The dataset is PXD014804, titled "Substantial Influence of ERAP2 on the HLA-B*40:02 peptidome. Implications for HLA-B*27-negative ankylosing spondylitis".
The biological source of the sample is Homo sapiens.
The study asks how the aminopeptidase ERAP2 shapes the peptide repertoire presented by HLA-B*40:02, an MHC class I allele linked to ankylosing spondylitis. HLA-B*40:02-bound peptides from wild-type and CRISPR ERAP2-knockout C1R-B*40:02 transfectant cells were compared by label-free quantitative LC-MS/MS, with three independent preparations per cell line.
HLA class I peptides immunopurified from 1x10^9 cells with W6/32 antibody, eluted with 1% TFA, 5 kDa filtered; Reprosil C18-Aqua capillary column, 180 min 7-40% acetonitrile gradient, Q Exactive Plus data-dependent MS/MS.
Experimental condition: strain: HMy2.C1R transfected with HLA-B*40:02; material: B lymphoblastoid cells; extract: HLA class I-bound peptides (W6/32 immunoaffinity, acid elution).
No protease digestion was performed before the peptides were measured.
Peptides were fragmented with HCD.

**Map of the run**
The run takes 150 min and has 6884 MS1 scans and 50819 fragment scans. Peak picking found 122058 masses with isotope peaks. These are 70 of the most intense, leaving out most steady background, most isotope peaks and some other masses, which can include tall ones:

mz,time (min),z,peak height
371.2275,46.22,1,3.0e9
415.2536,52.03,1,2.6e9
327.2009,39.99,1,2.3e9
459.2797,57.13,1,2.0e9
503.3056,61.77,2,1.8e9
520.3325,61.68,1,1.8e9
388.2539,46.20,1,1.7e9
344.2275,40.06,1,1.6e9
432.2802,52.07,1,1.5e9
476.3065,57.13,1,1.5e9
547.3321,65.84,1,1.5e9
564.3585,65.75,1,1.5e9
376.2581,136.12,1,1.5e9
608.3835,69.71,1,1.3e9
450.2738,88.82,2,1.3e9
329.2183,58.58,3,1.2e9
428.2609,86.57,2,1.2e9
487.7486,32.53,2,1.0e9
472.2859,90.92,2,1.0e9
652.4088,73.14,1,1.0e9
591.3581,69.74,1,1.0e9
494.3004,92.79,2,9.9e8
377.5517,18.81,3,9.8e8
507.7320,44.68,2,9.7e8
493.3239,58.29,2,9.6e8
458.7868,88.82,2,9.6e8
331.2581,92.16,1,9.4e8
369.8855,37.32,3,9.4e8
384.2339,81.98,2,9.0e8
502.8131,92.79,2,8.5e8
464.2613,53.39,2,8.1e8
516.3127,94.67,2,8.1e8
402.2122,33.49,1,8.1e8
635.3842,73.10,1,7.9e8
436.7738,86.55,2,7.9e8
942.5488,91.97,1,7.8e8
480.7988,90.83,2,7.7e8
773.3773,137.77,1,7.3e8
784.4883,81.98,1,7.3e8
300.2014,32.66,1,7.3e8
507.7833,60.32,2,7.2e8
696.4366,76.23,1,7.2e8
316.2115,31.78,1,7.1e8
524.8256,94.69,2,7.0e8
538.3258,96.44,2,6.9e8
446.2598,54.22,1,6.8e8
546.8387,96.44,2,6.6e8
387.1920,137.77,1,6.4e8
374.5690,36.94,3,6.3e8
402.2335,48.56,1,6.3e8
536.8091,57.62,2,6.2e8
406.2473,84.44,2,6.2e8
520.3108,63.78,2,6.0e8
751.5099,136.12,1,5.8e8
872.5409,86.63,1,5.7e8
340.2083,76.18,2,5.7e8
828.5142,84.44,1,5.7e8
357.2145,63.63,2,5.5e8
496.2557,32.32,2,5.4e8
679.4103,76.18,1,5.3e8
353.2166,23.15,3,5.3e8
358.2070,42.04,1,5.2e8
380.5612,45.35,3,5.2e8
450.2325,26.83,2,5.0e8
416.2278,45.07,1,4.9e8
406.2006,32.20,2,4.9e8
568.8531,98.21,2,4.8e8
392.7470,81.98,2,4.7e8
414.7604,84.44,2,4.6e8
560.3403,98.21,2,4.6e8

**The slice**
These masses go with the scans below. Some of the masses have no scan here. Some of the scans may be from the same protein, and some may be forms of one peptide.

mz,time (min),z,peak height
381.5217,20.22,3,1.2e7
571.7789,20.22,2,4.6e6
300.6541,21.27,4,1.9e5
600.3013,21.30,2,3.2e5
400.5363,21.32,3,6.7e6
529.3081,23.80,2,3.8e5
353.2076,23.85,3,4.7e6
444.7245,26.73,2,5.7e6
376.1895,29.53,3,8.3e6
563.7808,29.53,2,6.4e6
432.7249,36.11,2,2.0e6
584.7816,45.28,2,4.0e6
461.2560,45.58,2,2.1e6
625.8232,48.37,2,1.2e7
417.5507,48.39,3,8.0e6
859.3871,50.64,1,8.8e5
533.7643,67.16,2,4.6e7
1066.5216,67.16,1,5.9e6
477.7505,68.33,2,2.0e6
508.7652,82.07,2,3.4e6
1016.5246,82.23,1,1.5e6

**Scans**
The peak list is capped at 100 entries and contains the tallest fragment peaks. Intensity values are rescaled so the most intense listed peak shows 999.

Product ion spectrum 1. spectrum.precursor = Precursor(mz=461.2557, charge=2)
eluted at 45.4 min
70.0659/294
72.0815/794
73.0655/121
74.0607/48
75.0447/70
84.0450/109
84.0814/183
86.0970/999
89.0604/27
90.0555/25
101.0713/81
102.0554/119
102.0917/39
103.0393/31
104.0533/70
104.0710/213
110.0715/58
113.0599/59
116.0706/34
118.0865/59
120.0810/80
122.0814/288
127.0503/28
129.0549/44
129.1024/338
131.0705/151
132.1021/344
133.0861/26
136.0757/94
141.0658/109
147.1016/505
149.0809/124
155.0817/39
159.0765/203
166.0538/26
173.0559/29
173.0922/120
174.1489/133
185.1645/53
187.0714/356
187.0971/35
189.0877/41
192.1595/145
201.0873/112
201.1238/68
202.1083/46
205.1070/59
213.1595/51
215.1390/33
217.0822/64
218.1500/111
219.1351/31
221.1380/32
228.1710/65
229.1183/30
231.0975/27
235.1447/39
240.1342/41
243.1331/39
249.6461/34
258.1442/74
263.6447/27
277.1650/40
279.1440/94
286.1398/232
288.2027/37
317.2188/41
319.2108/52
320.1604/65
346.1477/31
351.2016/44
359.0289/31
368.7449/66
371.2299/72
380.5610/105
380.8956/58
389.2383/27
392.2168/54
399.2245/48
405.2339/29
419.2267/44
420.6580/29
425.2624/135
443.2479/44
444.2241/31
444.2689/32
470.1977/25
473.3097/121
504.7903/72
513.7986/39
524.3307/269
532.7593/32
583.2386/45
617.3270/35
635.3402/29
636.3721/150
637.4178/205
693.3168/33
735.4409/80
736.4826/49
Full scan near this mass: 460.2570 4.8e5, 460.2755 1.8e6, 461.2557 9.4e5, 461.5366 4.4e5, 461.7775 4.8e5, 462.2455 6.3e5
Peaks accounted for:
72.0815: imm V
187.0714: b2
286.1398: b3
159.0765: a2
84.0814: imm K-NH3
636.3721: y6
473.3097: y5
102.0554: imm E
218.1500: y2
84.0450: imm E-H2O
136.0757: imm Y
735.4409: y7
258.1442: a3
201.1238: y2-NH3
320.1604: int(VYG)
419.2267: int(VYGV)
317.2188: y3
90.0555: y1
Leading candidate: GEVYGVVKA
Assignment confidence: 99%
Not ruled out: none found
Source protein: Adenylosuccinate synthetase isozyme 2 (ADSS2, P30520)

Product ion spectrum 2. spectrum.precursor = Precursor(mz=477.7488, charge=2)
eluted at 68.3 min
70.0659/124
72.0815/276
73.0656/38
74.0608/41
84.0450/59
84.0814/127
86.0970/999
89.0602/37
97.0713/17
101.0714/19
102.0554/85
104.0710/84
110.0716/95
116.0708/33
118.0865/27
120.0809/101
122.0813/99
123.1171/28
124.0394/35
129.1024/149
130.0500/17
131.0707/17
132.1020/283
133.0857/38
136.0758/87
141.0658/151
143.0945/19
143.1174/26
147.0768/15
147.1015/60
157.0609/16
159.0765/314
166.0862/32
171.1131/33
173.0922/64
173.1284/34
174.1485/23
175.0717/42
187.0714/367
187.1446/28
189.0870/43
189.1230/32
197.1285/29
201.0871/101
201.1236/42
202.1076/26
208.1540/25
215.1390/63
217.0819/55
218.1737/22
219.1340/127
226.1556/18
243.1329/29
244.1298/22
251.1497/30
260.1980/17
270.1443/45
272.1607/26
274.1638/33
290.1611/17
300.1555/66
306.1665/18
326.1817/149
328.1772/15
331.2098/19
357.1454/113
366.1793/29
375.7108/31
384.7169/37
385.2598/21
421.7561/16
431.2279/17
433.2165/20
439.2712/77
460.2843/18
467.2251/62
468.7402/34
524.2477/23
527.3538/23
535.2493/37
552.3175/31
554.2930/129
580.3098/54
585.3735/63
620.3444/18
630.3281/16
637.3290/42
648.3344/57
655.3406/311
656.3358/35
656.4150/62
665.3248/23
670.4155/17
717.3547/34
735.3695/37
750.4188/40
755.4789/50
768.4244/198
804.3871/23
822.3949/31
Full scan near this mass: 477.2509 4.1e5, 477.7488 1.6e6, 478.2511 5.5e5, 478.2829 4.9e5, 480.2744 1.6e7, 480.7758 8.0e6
Peaks accounted for:
86.0970: imm L/I
187.0714: b2
159.0765: a2
655.3406: y6
132.1020: y1
768.4244: y7
326.1817: y3
554.2930: y5
110.0716: imm H
102.0554: imm E
439.2712: y4
300.1555: b3
215.1390: int(LT)
467.2251: int(TDLH)
84.0450: imm E-H2O
217.0819: int(TD)
189.0870: int(TD-CO)
637.3290: y6-H2O
74.0608: imm T
750.4188: y7-H2O
384.7169: y7 2+
468.7402: prec-H2O 2+
171.1131: y2-H2O
189.1230: y2
375.7108: y7-H2O 2+
251.1497: int(LH)
366.1793: int(DLH)
243.1329: int(EL)
197.1285: int(LT-H2O)
187.1446: int(LT-CO)
272.1607: a3
328.1772: y6 2+
Leading candidate: GELTDLHGL
Assignment confidence: 99%
Not ruled out: none found
Source protein: Protein unc-13 homolog D (UNC13D, Q70J99)

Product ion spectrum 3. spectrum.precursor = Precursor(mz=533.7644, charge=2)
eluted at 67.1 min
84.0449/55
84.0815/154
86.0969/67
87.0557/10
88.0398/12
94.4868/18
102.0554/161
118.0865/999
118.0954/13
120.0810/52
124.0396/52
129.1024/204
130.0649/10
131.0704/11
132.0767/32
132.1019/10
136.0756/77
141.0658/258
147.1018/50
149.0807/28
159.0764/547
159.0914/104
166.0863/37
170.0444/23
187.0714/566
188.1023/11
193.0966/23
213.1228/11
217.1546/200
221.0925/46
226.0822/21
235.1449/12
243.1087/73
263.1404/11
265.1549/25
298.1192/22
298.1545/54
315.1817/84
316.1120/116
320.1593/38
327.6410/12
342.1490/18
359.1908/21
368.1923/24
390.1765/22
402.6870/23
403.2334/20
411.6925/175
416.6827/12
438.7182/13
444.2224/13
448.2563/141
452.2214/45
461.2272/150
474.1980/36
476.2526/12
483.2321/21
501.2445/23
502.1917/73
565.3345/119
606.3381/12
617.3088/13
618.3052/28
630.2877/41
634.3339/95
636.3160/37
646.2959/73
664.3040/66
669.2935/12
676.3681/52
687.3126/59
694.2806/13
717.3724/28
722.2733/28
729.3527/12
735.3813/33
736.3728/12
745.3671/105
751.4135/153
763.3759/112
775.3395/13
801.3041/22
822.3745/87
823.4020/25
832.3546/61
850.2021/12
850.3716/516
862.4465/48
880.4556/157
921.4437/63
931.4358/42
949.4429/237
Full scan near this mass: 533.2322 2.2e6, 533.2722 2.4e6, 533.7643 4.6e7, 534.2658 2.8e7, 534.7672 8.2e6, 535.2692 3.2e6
Peaks accounted for:
118.0865: y1
187.0714: b2
159.0764: a2
850.3716: b7
949.4429: b8
217.1546: y2
102.0554: imm E
880.4556: y7
84.0815: imm K-NH3
751.4135: y6
448.2563: int(KGYV)
565.3345: y5
316.1120: b3
159.0914: imm W
822.3745: a7
315.1817: int(WK)
136.0756: imm Y
502.1917: b4
921.4437: a8
832.3546: b7-H2O
687.3126: b6
84.0449: imm E-H2O
862.4465: y7-H2O
221.0925: int(GY)
931.4358: b8-H2O
630.2877: b5
320.1593: int(GYV)
474.1980: a4
193.0966: int(GY-CO)
501.2445: int(EWKG)
444.2224: int(EWK)
669.2935: b6-H2O
416.6827: b7-H2O 2+
235.1449: int(YV-CO)
263.1404: int(YV)
Leading candidate: GEEWKGYVV
Assignment confidence: 99%
Not ruled out: none found
Source protein: Small ribosomal subunit protein eS6 (RPS6, P62753)

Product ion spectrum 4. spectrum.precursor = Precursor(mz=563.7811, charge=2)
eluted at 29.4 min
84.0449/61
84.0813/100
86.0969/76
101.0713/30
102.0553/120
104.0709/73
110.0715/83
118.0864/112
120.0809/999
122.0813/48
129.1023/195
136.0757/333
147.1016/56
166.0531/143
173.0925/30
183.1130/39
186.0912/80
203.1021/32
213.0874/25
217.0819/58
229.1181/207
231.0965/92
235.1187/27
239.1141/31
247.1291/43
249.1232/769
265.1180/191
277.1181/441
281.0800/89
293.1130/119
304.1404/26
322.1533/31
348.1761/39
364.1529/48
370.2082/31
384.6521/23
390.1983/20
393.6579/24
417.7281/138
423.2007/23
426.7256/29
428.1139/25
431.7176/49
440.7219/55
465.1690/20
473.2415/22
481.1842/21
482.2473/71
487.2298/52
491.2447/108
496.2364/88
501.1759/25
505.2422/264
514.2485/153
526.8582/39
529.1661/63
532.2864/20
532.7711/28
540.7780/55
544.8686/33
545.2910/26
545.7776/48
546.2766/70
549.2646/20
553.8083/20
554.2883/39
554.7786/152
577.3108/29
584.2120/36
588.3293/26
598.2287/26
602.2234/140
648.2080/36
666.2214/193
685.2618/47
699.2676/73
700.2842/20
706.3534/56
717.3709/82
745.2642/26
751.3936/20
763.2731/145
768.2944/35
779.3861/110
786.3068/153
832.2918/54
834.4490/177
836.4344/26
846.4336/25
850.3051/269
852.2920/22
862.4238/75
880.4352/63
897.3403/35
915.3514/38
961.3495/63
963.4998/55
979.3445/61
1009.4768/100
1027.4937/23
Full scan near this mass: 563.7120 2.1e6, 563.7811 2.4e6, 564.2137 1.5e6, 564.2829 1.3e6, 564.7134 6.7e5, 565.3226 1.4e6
Peaks accounted for:
136.0757: imm Y
505.2422: b8 2+
229.1181: y2-H2O
265.1180: a2
834.4490: y7
554.7786: prec-H2O 2+
417.7281: y7 2+
102.0553: imm E
293.1130: b2
118.0864: y1
779.3861: b6
84.0813: imm K-NH3
1009.4768: b8
496.2364: b8-H2O 2+
862.4238: b7-H2O
482.2473: y8 2+
880.4352: b7
84.0449: imm E-H2O
706.3534: y6
963.4998: y8
440.7219: b7 2+
431.7176: b7-H2O 2+
247.1291: y2
348.1761: y3
577.3108: b4
473.2415: y8-H2O 2+
751.3936: a6
390.1983: b6 2+
Leading candidate: YEKRMATEV
Assignment confidence: 99%
Not ruled out: none found
Source protein: Small ribosomal subunit protein eS6 (RPS6, P62753)

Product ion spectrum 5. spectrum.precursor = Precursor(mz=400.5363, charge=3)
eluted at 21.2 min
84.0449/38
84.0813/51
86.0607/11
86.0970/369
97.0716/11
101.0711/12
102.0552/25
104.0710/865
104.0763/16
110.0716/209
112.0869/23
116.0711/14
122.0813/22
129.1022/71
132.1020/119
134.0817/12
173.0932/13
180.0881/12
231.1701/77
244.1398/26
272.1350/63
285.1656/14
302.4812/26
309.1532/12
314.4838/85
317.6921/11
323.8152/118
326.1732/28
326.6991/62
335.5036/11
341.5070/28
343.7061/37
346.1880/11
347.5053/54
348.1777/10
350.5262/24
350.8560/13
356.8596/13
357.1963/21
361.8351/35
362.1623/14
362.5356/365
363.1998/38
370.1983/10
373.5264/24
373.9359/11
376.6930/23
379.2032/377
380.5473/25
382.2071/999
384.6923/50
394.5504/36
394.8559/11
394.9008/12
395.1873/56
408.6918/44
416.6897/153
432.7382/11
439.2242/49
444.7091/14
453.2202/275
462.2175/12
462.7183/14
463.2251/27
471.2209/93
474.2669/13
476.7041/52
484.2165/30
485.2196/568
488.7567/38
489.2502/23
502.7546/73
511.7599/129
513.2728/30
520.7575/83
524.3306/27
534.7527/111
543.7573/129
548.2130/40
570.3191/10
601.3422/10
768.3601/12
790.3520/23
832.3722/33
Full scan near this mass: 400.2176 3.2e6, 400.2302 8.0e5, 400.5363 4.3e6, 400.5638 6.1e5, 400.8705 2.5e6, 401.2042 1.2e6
Peaks accounted for:
485.2196: b7 2+
379.2032: prec-CH4SO 3+
86.0970: imm L/I
110.0716: imm H
416.6897: b6 2+
132.1020: y1
534.7527: b8 2+
231.1701: y2
272.1350: b2
326.6991: y5 2+
476.7041: b7-NH3 2+
548.2130: b4
84.0449: imm E-H2O
832.3722: b6
484.2165: b4-CH4SO
524.3306: y4
244.1398: a2
102.0552: imm E
112.0869: imm R-NH3
285.1656: int(QR)
101.0711: imm Q
Leading candidate: RDM[Oxidation]EQRHVL
Assignment confidence: 99%
Not ruled out: none found
Source protein: Arf-GAP with coiled-coil, ANK repeat and PH domain-containing protein 1 (ACAP1, Q15027)

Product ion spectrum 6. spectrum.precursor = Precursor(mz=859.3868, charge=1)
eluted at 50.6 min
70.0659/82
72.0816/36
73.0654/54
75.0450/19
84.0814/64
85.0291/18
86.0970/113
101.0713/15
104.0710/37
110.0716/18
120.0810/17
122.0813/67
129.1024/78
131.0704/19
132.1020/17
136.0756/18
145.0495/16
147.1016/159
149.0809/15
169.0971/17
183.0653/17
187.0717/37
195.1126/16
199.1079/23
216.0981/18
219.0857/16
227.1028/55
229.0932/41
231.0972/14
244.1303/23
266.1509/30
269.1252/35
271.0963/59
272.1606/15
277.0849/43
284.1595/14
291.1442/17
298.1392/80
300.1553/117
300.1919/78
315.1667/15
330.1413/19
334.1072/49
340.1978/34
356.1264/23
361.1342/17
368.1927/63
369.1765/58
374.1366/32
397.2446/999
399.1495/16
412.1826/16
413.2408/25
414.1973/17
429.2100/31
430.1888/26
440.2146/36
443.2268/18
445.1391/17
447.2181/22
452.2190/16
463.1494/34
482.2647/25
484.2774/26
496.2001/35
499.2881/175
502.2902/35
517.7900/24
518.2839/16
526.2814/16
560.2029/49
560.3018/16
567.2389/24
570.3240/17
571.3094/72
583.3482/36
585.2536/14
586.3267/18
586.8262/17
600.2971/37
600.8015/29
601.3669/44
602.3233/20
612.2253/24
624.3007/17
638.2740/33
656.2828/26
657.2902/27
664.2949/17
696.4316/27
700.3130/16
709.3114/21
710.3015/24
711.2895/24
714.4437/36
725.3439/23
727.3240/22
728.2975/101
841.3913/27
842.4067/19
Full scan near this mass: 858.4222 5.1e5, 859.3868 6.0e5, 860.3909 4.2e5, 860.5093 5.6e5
Peaks accounted for:
397.2446: y4
86.0970: imm L/I
728.2975: b7
70.0659: imm P
300.1919: y3
560.2029: b5
334.1072: b3
187.0717: b2
463.1494: b4
374.1366: int(M[Oxidation]EP)
266.1509: int(PPA)
356.1264: int(M[Oxidation]EP-H2O)
664.2949: b7-CH4SO
445.1391: b4-H2O
132.1020: y1
399.1495: b4-CH4SO
Leading candidate: GEM[Oxidation]EPPAL
Assignment confidence: 99%
Not ruled out: none found
Source protein: Telomere length regulation protein TEL2 homolog (TELO2, Q9Y4R8)

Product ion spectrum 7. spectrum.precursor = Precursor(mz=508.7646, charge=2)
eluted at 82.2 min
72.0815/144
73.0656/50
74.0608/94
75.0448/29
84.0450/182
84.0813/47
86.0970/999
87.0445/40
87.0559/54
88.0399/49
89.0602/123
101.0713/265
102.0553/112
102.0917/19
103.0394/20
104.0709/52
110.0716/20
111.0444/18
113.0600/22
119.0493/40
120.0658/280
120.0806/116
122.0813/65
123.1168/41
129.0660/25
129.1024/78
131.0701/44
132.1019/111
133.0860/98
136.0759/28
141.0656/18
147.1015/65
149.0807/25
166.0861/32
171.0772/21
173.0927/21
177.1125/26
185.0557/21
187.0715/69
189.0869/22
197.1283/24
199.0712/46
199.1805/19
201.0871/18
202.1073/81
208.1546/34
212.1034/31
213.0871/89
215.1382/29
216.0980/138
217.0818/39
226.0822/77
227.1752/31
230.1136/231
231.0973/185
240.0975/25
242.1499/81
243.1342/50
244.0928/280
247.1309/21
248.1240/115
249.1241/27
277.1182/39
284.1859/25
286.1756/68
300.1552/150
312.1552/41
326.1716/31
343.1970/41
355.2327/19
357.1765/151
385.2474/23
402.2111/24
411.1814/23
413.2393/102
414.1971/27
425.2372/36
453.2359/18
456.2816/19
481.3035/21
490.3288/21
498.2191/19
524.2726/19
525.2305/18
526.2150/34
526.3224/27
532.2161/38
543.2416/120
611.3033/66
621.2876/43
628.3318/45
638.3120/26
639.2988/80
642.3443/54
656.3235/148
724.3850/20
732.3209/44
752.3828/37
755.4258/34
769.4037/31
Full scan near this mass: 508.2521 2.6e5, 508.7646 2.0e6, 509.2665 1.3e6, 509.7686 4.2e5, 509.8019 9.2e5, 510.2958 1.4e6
Peaks accounted for:
86.0970: imm L/I
120.0658: y1
244.0928: b2
101.0713: imm Q
230.1136: y2-H2O
231.0973: y2-NH3
84.0450: imm E-H2O
357.1765: b3
300.1552: int(EIG)
656.3235: b6
216.0980: a2
543.2416: b5
248.1240: y2
102.0553: y1-H2O
413.2393: int(IGEL)
74.0608: imm T
242.1499: int(LQ)
639.2988: b6-NH3
226.0822: b2-H2O
187.0715: int(GE)
642.3443: y6-H2O
87.0559: a1
243.1342: int(EI)
628.3318: a6
343.1970: y3-H2O
752.3828: b7-NH3
526.2150: b5-NH3
755.4258: y7-H2O
769.4037: b7
227.1752: int(LL)
215.1382: int(EI-CO)
414.1971: b4
638.3120: b6-H2O
199.1805: int(LL-CO)
355.2327: int(LLQ)
456.2816: y4-H2O
525.2305: b5-H2O
Leading candidate: NEIGELLQT
Assignment confidence: 99%
Not ruled out: none found
Source protein: Adenylosuccinate synthetase isozyme 2 (ADSS2, P30520)

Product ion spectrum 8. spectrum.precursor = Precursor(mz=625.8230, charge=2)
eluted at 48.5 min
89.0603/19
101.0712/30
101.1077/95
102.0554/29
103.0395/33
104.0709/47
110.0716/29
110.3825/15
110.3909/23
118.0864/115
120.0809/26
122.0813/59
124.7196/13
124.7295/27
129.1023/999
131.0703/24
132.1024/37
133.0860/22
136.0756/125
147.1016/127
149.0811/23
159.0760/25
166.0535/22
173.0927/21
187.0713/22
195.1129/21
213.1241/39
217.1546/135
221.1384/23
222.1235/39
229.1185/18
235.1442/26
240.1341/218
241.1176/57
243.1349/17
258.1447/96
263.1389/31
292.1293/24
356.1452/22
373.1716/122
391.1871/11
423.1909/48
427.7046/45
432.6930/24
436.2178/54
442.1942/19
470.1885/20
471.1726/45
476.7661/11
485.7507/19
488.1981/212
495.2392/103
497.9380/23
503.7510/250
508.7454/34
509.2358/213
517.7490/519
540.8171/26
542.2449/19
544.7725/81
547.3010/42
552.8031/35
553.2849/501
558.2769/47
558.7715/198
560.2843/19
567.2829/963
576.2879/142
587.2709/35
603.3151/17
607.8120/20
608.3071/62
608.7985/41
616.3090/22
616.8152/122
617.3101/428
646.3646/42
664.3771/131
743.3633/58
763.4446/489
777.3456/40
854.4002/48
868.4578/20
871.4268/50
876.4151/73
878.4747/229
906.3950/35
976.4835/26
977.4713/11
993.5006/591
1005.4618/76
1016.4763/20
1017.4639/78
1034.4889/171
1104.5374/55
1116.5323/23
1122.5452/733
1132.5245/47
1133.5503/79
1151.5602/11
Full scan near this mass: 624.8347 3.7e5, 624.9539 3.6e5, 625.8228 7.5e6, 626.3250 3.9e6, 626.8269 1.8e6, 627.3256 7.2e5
Peaks accounted for:
567.2829: b9 2+
1122.5452: y9
993.5006: y8
517.7490: b8 2+
763.4446: y6
617.3101: prec-NH3 2+
878.4747: y7
240.1341: b2-H2O
509.2358: b8-NH3 2+
488.1981: b4
558.7715: b9-NH3 2+
1034.4889: b8
217.1546: y2
664.3771: y5
136.0756: imm Y
616.8152: prec-H2O 2+
373.1716: b3
118.0864: y1
258.1447: b2
101.1077: a1
1133.5503: b9
1017.4639: b8-NH3
743.3633: b6
241.1176: b2-NH3
1104.5374: y9-H2O
436.2178: b7 2+
871.4268: b7
854.4002: b7-NH3
558.2769: b9-H2O 2+
427.7046: b7-NH3 2+
471.1726: b4-NH3
547.3010: int(VRQY)
587.2709: b5
508.7454: b8-H2O 2+
263.1389: int(YV)
101.0712: imm Q
102.0554: imm E
235.1442: int(YV-CO)
292.1293: int(QY)
1116.5323: b9-NH3
356.1452: b3-NH3
470.1885: b4-H2O
1016.4763: b8-H2O
Leading candidate: KEDDVRQYVV
Assignment confidence: 99%
Not ruled out: none found
Source protein: Small ribosomal subunit protein eS6 (RPS6, P62753)

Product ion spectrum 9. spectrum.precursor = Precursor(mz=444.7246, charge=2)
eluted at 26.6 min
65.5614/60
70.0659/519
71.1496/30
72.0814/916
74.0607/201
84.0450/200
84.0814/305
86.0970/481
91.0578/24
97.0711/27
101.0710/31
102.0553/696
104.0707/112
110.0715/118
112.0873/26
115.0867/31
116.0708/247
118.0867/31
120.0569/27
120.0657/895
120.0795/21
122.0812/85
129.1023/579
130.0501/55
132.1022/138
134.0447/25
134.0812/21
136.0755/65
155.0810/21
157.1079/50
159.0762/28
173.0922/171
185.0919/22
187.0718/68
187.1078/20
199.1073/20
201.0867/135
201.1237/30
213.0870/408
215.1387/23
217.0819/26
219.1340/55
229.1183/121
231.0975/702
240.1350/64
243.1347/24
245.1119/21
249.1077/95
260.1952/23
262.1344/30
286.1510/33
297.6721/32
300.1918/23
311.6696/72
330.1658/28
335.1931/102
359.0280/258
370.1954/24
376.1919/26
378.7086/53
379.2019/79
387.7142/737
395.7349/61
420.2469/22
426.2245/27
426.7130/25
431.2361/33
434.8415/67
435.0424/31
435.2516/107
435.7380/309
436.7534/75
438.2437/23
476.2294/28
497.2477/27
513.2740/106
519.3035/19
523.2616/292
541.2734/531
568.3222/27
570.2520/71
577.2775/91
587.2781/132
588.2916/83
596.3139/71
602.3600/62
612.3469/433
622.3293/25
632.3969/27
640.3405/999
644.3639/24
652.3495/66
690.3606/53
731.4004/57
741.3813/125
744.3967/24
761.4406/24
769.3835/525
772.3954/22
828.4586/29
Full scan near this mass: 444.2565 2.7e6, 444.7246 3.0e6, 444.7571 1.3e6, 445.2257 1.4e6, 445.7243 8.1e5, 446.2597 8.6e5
Peaks accounted for:
640.3405: b6
72.0814: imm V
120.0657: y1
231.0975: y2-H2O
102.0553: y1-H2O
541.2734: b5
769.3835: b7
70.0659: imm P
612.3469: a6
523.2616: b5-H2O
74.0607: imm T
84.0450: imm E-H2O
229.1183: int(VE)
513.2740: a5
249.1077: y2
311.6696: b6-H2O 2+
187.0718: int(EG)
286.1510: b2
262.1344: b5-H2O 2+
201.1237: int(TV)
330.1658: y3-H2O
159.0762: int(EG-CO)
112.0873: imm R-NH3
376.1919: b7-H2O 2+
622.3293: b6-H2O
155.0810: int(GP)
199.1073: int(PT)
Leading candidate: REGPTVET
Assignment confidence: 95%
Not ruled out: none found
Source protein: Uncharacterized protein KIAA1143 (KIAA1143, Q96AT1)
Likely also present: KELVSSKV, 2+, precursor 445.27. Ions: y1 118.0867, y4 420.2469, y6 632.3969, b6 644.3639, y7 761.4406

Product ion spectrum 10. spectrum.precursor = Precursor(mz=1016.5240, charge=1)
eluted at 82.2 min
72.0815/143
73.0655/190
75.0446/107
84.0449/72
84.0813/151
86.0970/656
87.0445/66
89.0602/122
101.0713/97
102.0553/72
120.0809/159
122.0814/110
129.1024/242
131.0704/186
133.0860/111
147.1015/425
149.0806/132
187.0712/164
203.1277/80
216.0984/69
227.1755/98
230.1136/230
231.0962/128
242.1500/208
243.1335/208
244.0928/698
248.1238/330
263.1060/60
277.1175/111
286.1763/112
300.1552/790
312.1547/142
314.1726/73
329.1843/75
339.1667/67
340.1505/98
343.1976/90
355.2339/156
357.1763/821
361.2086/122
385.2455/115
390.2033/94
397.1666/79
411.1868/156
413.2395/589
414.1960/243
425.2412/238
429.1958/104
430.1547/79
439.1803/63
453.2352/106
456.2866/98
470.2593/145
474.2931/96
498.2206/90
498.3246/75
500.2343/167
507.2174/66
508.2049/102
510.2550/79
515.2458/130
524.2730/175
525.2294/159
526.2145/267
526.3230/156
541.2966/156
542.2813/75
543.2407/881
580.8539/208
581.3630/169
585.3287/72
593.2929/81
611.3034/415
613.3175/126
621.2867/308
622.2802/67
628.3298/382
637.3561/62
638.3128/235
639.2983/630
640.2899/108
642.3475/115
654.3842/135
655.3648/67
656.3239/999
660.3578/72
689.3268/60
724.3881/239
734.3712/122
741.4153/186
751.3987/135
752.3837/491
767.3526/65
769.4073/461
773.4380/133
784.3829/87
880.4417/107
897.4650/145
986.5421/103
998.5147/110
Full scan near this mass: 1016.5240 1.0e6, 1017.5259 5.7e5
The same neutral mass as scan 7, at another charge and at about the same time. Recurring here: scan 7's b2, b3, b4, b5, b6, b7 and y2.
Peaks accounted for:
656.3239: b6
543.2407: b5
357.1763: b3
300.1552: int(EIG)
244.0928: b2
86.0970: imm L/I
639.2983: b6-NH3
413.2395: int(IGEL)
752.3837: b7-NH3
769.4073: b7
628.3298: a6
248.1238: y2
526.2145: b5-NH3
414.1960: b4
638.3128: b6-H2O
230.1136: y2-H2O
242.1500: int(LQ)
243.1335: int(EI)
741.4153: a7
187.0712: int(GE)
525.2294: b5-H2O
355.2339: int(LLQ)
897.4650: b8
751.3987: b7-H2O
773.4380: y7
515.2458: a5
361.2086: y3
642.3475: y6-H2O
998.5147: prec-H2O
880.4417: b8-NH3
429.1958: int(EIGE)
227.1755: int(LL)
101.0713: imm Q
474.2931: y4
343.1976: y3-H2O
397.1666: b4-NH3
329.1843: a3
585.3287: y5-H2O
660.3578: y6
84.0449: imm E-H2O
102.0553: imm E
216.0984: a2
Leading candidate: NEIGELLQT
Assignment confidence: 99%
Not ruled out: none found
Source protein: Adenylosuccinate synthetase isozyme 2 (ADSS2, P30520)

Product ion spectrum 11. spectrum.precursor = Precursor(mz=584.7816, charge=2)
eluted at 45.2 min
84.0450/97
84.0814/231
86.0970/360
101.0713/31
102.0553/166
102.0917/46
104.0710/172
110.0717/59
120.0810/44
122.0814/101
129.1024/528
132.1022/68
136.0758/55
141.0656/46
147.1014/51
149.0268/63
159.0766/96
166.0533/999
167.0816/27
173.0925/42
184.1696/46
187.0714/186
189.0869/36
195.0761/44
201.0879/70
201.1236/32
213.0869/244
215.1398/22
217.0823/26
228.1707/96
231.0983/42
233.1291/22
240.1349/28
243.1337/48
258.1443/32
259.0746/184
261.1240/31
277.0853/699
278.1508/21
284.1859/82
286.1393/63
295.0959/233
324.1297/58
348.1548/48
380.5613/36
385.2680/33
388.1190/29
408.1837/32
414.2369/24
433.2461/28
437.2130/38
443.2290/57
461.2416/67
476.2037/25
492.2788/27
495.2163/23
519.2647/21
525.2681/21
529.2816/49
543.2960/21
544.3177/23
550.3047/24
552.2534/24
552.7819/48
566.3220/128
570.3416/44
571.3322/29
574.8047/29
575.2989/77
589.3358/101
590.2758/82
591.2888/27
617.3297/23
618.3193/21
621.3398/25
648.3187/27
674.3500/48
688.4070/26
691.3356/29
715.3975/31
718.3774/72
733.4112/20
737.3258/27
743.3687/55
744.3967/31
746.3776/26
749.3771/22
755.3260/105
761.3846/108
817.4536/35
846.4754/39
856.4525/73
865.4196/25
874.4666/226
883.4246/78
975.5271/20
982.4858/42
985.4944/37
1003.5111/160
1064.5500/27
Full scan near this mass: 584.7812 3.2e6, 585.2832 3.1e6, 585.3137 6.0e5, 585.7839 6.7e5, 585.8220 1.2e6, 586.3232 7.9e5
Peaks accounted for:
166.0533: y1
277.0853: y2-H2O
86.0970: imm L/I
295.0959: y2
84.0814: imm K-NH3
874.4666: b8
187.0714: b2
102.0553: imm E
1003.5111: b9
761.3846: b7
755.3260: y6
84.0450: imm E-H2O
159.0766: a2
228.1707: int(VK)
883.4246: y7
856.4525: b8-H2O
461.2416: int(PYSI)
286.1393: b3
136.0758: imm Y
743.3687: b7-H2O
348.1548: int(PYS)
243.1337: int(IE)
552.7819: prec-CH4SO 2+
674.3500: b6
231.0983: y2-CH4SO
982.4858: y8
846.4754: a8
985.4944: b9-H2O
201.1236: int(SI)
258.1443: a3
408.1837: y3
261.1240: int(PY)
737.3258: y6-H2O
865.4196: y7-H2O
414.2369: b4
495.2163: y4
233.1291: int(PY-CO)
215.1398: int(IE-CO)
Leading candidate: GEVKPYSIEM[Oxidation]
Assignment confidence: 99%
Not ruled out: none found
Source protein: COMM domain-containing protein 8 (COMMD8, Q9NX08)

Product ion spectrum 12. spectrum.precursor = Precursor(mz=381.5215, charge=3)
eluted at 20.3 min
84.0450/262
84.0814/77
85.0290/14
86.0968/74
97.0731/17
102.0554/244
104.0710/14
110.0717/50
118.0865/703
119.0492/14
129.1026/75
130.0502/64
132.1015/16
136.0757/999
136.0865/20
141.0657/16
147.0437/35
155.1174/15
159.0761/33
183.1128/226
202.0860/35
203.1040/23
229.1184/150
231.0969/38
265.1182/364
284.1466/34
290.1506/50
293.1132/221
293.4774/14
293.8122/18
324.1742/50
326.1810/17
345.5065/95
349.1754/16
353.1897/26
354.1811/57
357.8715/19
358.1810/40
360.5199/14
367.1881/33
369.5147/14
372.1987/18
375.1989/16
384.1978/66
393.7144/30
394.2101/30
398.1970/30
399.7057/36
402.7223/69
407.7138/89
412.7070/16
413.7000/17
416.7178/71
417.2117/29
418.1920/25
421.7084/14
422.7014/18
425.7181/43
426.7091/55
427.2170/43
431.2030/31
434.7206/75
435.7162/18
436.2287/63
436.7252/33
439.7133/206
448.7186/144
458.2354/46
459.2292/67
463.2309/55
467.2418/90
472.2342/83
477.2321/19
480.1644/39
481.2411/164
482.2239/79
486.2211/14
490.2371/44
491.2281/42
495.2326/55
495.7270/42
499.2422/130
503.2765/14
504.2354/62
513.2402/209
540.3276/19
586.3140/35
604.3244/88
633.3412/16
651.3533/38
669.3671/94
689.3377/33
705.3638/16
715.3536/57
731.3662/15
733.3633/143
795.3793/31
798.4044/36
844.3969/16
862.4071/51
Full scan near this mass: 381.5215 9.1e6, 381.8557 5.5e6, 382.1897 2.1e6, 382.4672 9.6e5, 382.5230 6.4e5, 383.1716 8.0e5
Against scan 4, the neutral mass is about 16.00 Da heavier. Recurring here: that scan's b2 and y1. Shifted by that mass, divided by the ion's charge: that scan's b6 to 795.3793, b6 2+ to 398.1970, b7 2+ to 448.7186, b8 2+ to 513.2402.
Peaks accounted for:
136.0757: imm Y
118.0865: y1
265.1182: a2
84.0450: imm E-H2O
102.0554: imm E
293.1132: b2
513.2402: b8 2+
439.7133: b7-H2O 2+
481.2411: y8-H2O 2+
229.1184: y2-H2O
448.7186: b7 2+
84.0814: imm K-NH3
416.7178: y7-H2O 2+
504.2354: b8-H2O 2+
231.0969: int(TE)
795.3793: b6
398.1970: b6 2+
417.2117: y7-NH3 2+
203.1040: int(TE-CO)
503.2765: int(KRM[Oxidation]A)
Leading candidate: YEKRM[Oxidation]ATEV
Assignment confidence: 90%
Not ruled out: none found
Source protein: Small ribosomal subunit protein eS6 (RPS6, P62753)

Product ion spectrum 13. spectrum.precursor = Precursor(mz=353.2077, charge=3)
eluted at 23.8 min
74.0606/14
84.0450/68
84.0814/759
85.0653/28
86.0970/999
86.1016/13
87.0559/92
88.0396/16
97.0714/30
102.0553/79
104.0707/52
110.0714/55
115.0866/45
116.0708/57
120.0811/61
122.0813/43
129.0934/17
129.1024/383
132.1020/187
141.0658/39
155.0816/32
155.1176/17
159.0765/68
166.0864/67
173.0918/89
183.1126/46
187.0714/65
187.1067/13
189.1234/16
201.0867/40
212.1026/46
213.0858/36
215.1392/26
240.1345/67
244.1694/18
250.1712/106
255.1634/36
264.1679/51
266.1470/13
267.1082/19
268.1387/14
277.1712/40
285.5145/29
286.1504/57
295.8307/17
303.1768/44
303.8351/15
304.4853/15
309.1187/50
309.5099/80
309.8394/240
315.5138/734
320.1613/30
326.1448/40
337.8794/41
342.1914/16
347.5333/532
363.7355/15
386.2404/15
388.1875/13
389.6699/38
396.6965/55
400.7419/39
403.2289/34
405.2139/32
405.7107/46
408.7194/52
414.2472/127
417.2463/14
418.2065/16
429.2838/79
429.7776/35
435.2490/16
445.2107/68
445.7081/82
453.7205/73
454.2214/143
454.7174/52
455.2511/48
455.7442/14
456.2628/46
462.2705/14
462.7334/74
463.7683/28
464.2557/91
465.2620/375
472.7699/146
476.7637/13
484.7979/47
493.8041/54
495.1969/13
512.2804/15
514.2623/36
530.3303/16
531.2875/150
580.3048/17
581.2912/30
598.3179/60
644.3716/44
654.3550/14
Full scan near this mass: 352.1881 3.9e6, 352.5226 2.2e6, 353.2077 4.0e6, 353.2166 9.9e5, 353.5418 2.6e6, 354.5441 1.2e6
Peaks accounted for:
86.0970: imm L/I
84.0814: imm K-NH3
347.5333: prec-NH3 3+
132.1020: y1
531.2875: y4
414.2472: b3
102.0553: imm E
84.0450: imm E-H2O
286.1504: b2
264.1679: b4 2+
455.2511: b7-NH3 2+
644.3716: y5
255.1634: b4-H2O 2+
514.2623: y4-NH3
403.2289: y3
88.0396: imm D
268.1387: b2-H2O
266.1470: y4 2+
Leading candidate: REKLQRDL
Assignment confidence: 85%
Not ruled out: KERLQQQK (prob. 10%)
Different peptides fit this precursor.

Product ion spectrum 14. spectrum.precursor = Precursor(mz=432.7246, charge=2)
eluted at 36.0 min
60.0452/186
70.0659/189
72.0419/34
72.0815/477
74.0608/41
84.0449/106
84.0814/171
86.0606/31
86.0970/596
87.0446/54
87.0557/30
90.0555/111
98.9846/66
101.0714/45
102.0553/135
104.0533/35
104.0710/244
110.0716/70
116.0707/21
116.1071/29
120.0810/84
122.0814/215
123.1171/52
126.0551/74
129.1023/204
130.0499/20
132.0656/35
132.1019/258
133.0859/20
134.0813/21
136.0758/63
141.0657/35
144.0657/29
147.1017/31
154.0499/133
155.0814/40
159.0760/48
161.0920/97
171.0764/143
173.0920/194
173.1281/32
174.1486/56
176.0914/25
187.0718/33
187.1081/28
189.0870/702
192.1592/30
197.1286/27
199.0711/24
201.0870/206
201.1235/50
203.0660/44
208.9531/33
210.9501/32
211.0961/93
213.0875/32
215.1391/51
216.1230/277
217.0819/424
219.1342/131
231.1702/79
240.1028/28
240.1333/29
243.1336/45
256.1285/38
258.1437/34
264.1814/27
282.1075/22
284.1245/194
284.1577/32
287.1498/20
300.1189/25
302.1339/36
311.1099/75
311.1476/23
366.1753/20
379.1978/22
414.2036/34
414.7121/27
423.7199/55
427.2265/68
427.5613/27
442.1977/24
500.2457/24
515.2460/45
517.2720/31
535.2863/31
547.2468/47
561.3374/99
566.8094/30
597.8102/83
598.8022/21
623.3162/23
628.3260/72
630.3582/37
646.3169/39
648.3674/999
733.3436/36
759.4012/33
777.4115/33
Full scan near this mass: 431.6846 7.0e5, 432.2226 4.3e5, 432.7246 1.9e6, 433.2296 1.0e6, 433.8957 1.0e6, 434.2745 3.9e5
Peaks accounted for:
648.3674: y6
189.0870: a2
86.0970: imm L/I
72.0815: imm V
217.0819: b2
132.1019: y1
60.0452: a1
102.0553: imm E
219.1342: y2
84.0449: imm E-H2O
561.3374: y5
423.7199: prec-H2O 2+
201.1235: y2-H2O
547.2468: b5
646.3169: b6
630.3582: y6-H2O
733.3436: b7
777.4115: y7
759.4012: y7-H2O
187.1081: int(VS)
199.0711: b2-H2O
Leading candidate: SESSRVSL
Assignment confidence: 99%
Not ruled out: none found
Source protein: Ornithine decarboxylase antizyme 1 (OAZ1, P54368)

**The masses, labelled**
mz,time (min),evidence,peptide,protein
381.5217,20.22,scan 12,YEKRM[Oxidation]ATEV,RPS6
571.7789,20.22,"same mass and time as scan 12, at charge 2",YEKRM[Oxidation]ATEV,RPS6
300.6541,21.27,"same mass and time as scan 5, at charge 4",RDM[Oxidation]EQRHVL,ACAP1
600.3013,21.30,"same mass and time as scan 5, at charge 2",RDM[Oxidation]EQRHVL,ACAP1
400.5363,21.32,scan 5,RDM[Oxidation]EQRHVL,ACAP1
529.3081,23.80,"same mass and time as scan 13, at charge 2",REKLQRDL,-
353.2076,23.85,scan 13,REKLQRDL,-
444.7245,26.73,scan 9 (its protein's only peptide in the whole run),REGPTVET,KIAA1143 (rests on one peptide)
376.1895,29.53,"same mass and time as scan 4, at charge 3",YEKRMATEV,RPS6
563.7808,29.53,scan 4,YEKRMATEV,RPS6
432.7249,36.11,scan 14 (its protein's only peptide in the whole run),SESSRVSL,OAZ1 (rests on one peptide)
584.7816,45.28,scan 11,GEVKPYSIEM[Oxidation],COMMD8
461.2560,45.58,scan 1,GEVYGVVKA,ADSS2
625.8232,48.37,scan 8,KEDDVRQYVV,RPS6
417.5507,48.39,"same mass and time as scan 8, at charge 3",KEDDVRQYVV,RPS6
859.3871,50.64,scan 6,GEM[Oxidation]EPPAL,TELO2
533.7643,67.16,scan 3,GEEWKGYVV,RPS6
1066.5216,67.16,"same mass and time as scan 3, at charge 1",GEEWKGYVV,RPS6
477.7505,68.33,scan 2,GELTDLHGL,UNC13D
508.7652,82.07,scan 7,NEIGELLQT,ADSS2
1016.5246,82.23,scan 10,NEIGELLQT,ADSS2

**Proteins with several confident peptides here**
- Scans 1, 7 and 10: 2 peptides of Adenylosuccinate synthetase isozyme 2 (ADSS2, P30520). These scans cover residues 291-299 and 315-323 of its 456 residues.
- Scans 3, 4, 8 and 12: 3 peptides of Small ribosomal subunit protein eS6 (RPS6, P62753). These scans cover residues 28-36, 42-50 and 149-158 of its 249 residues.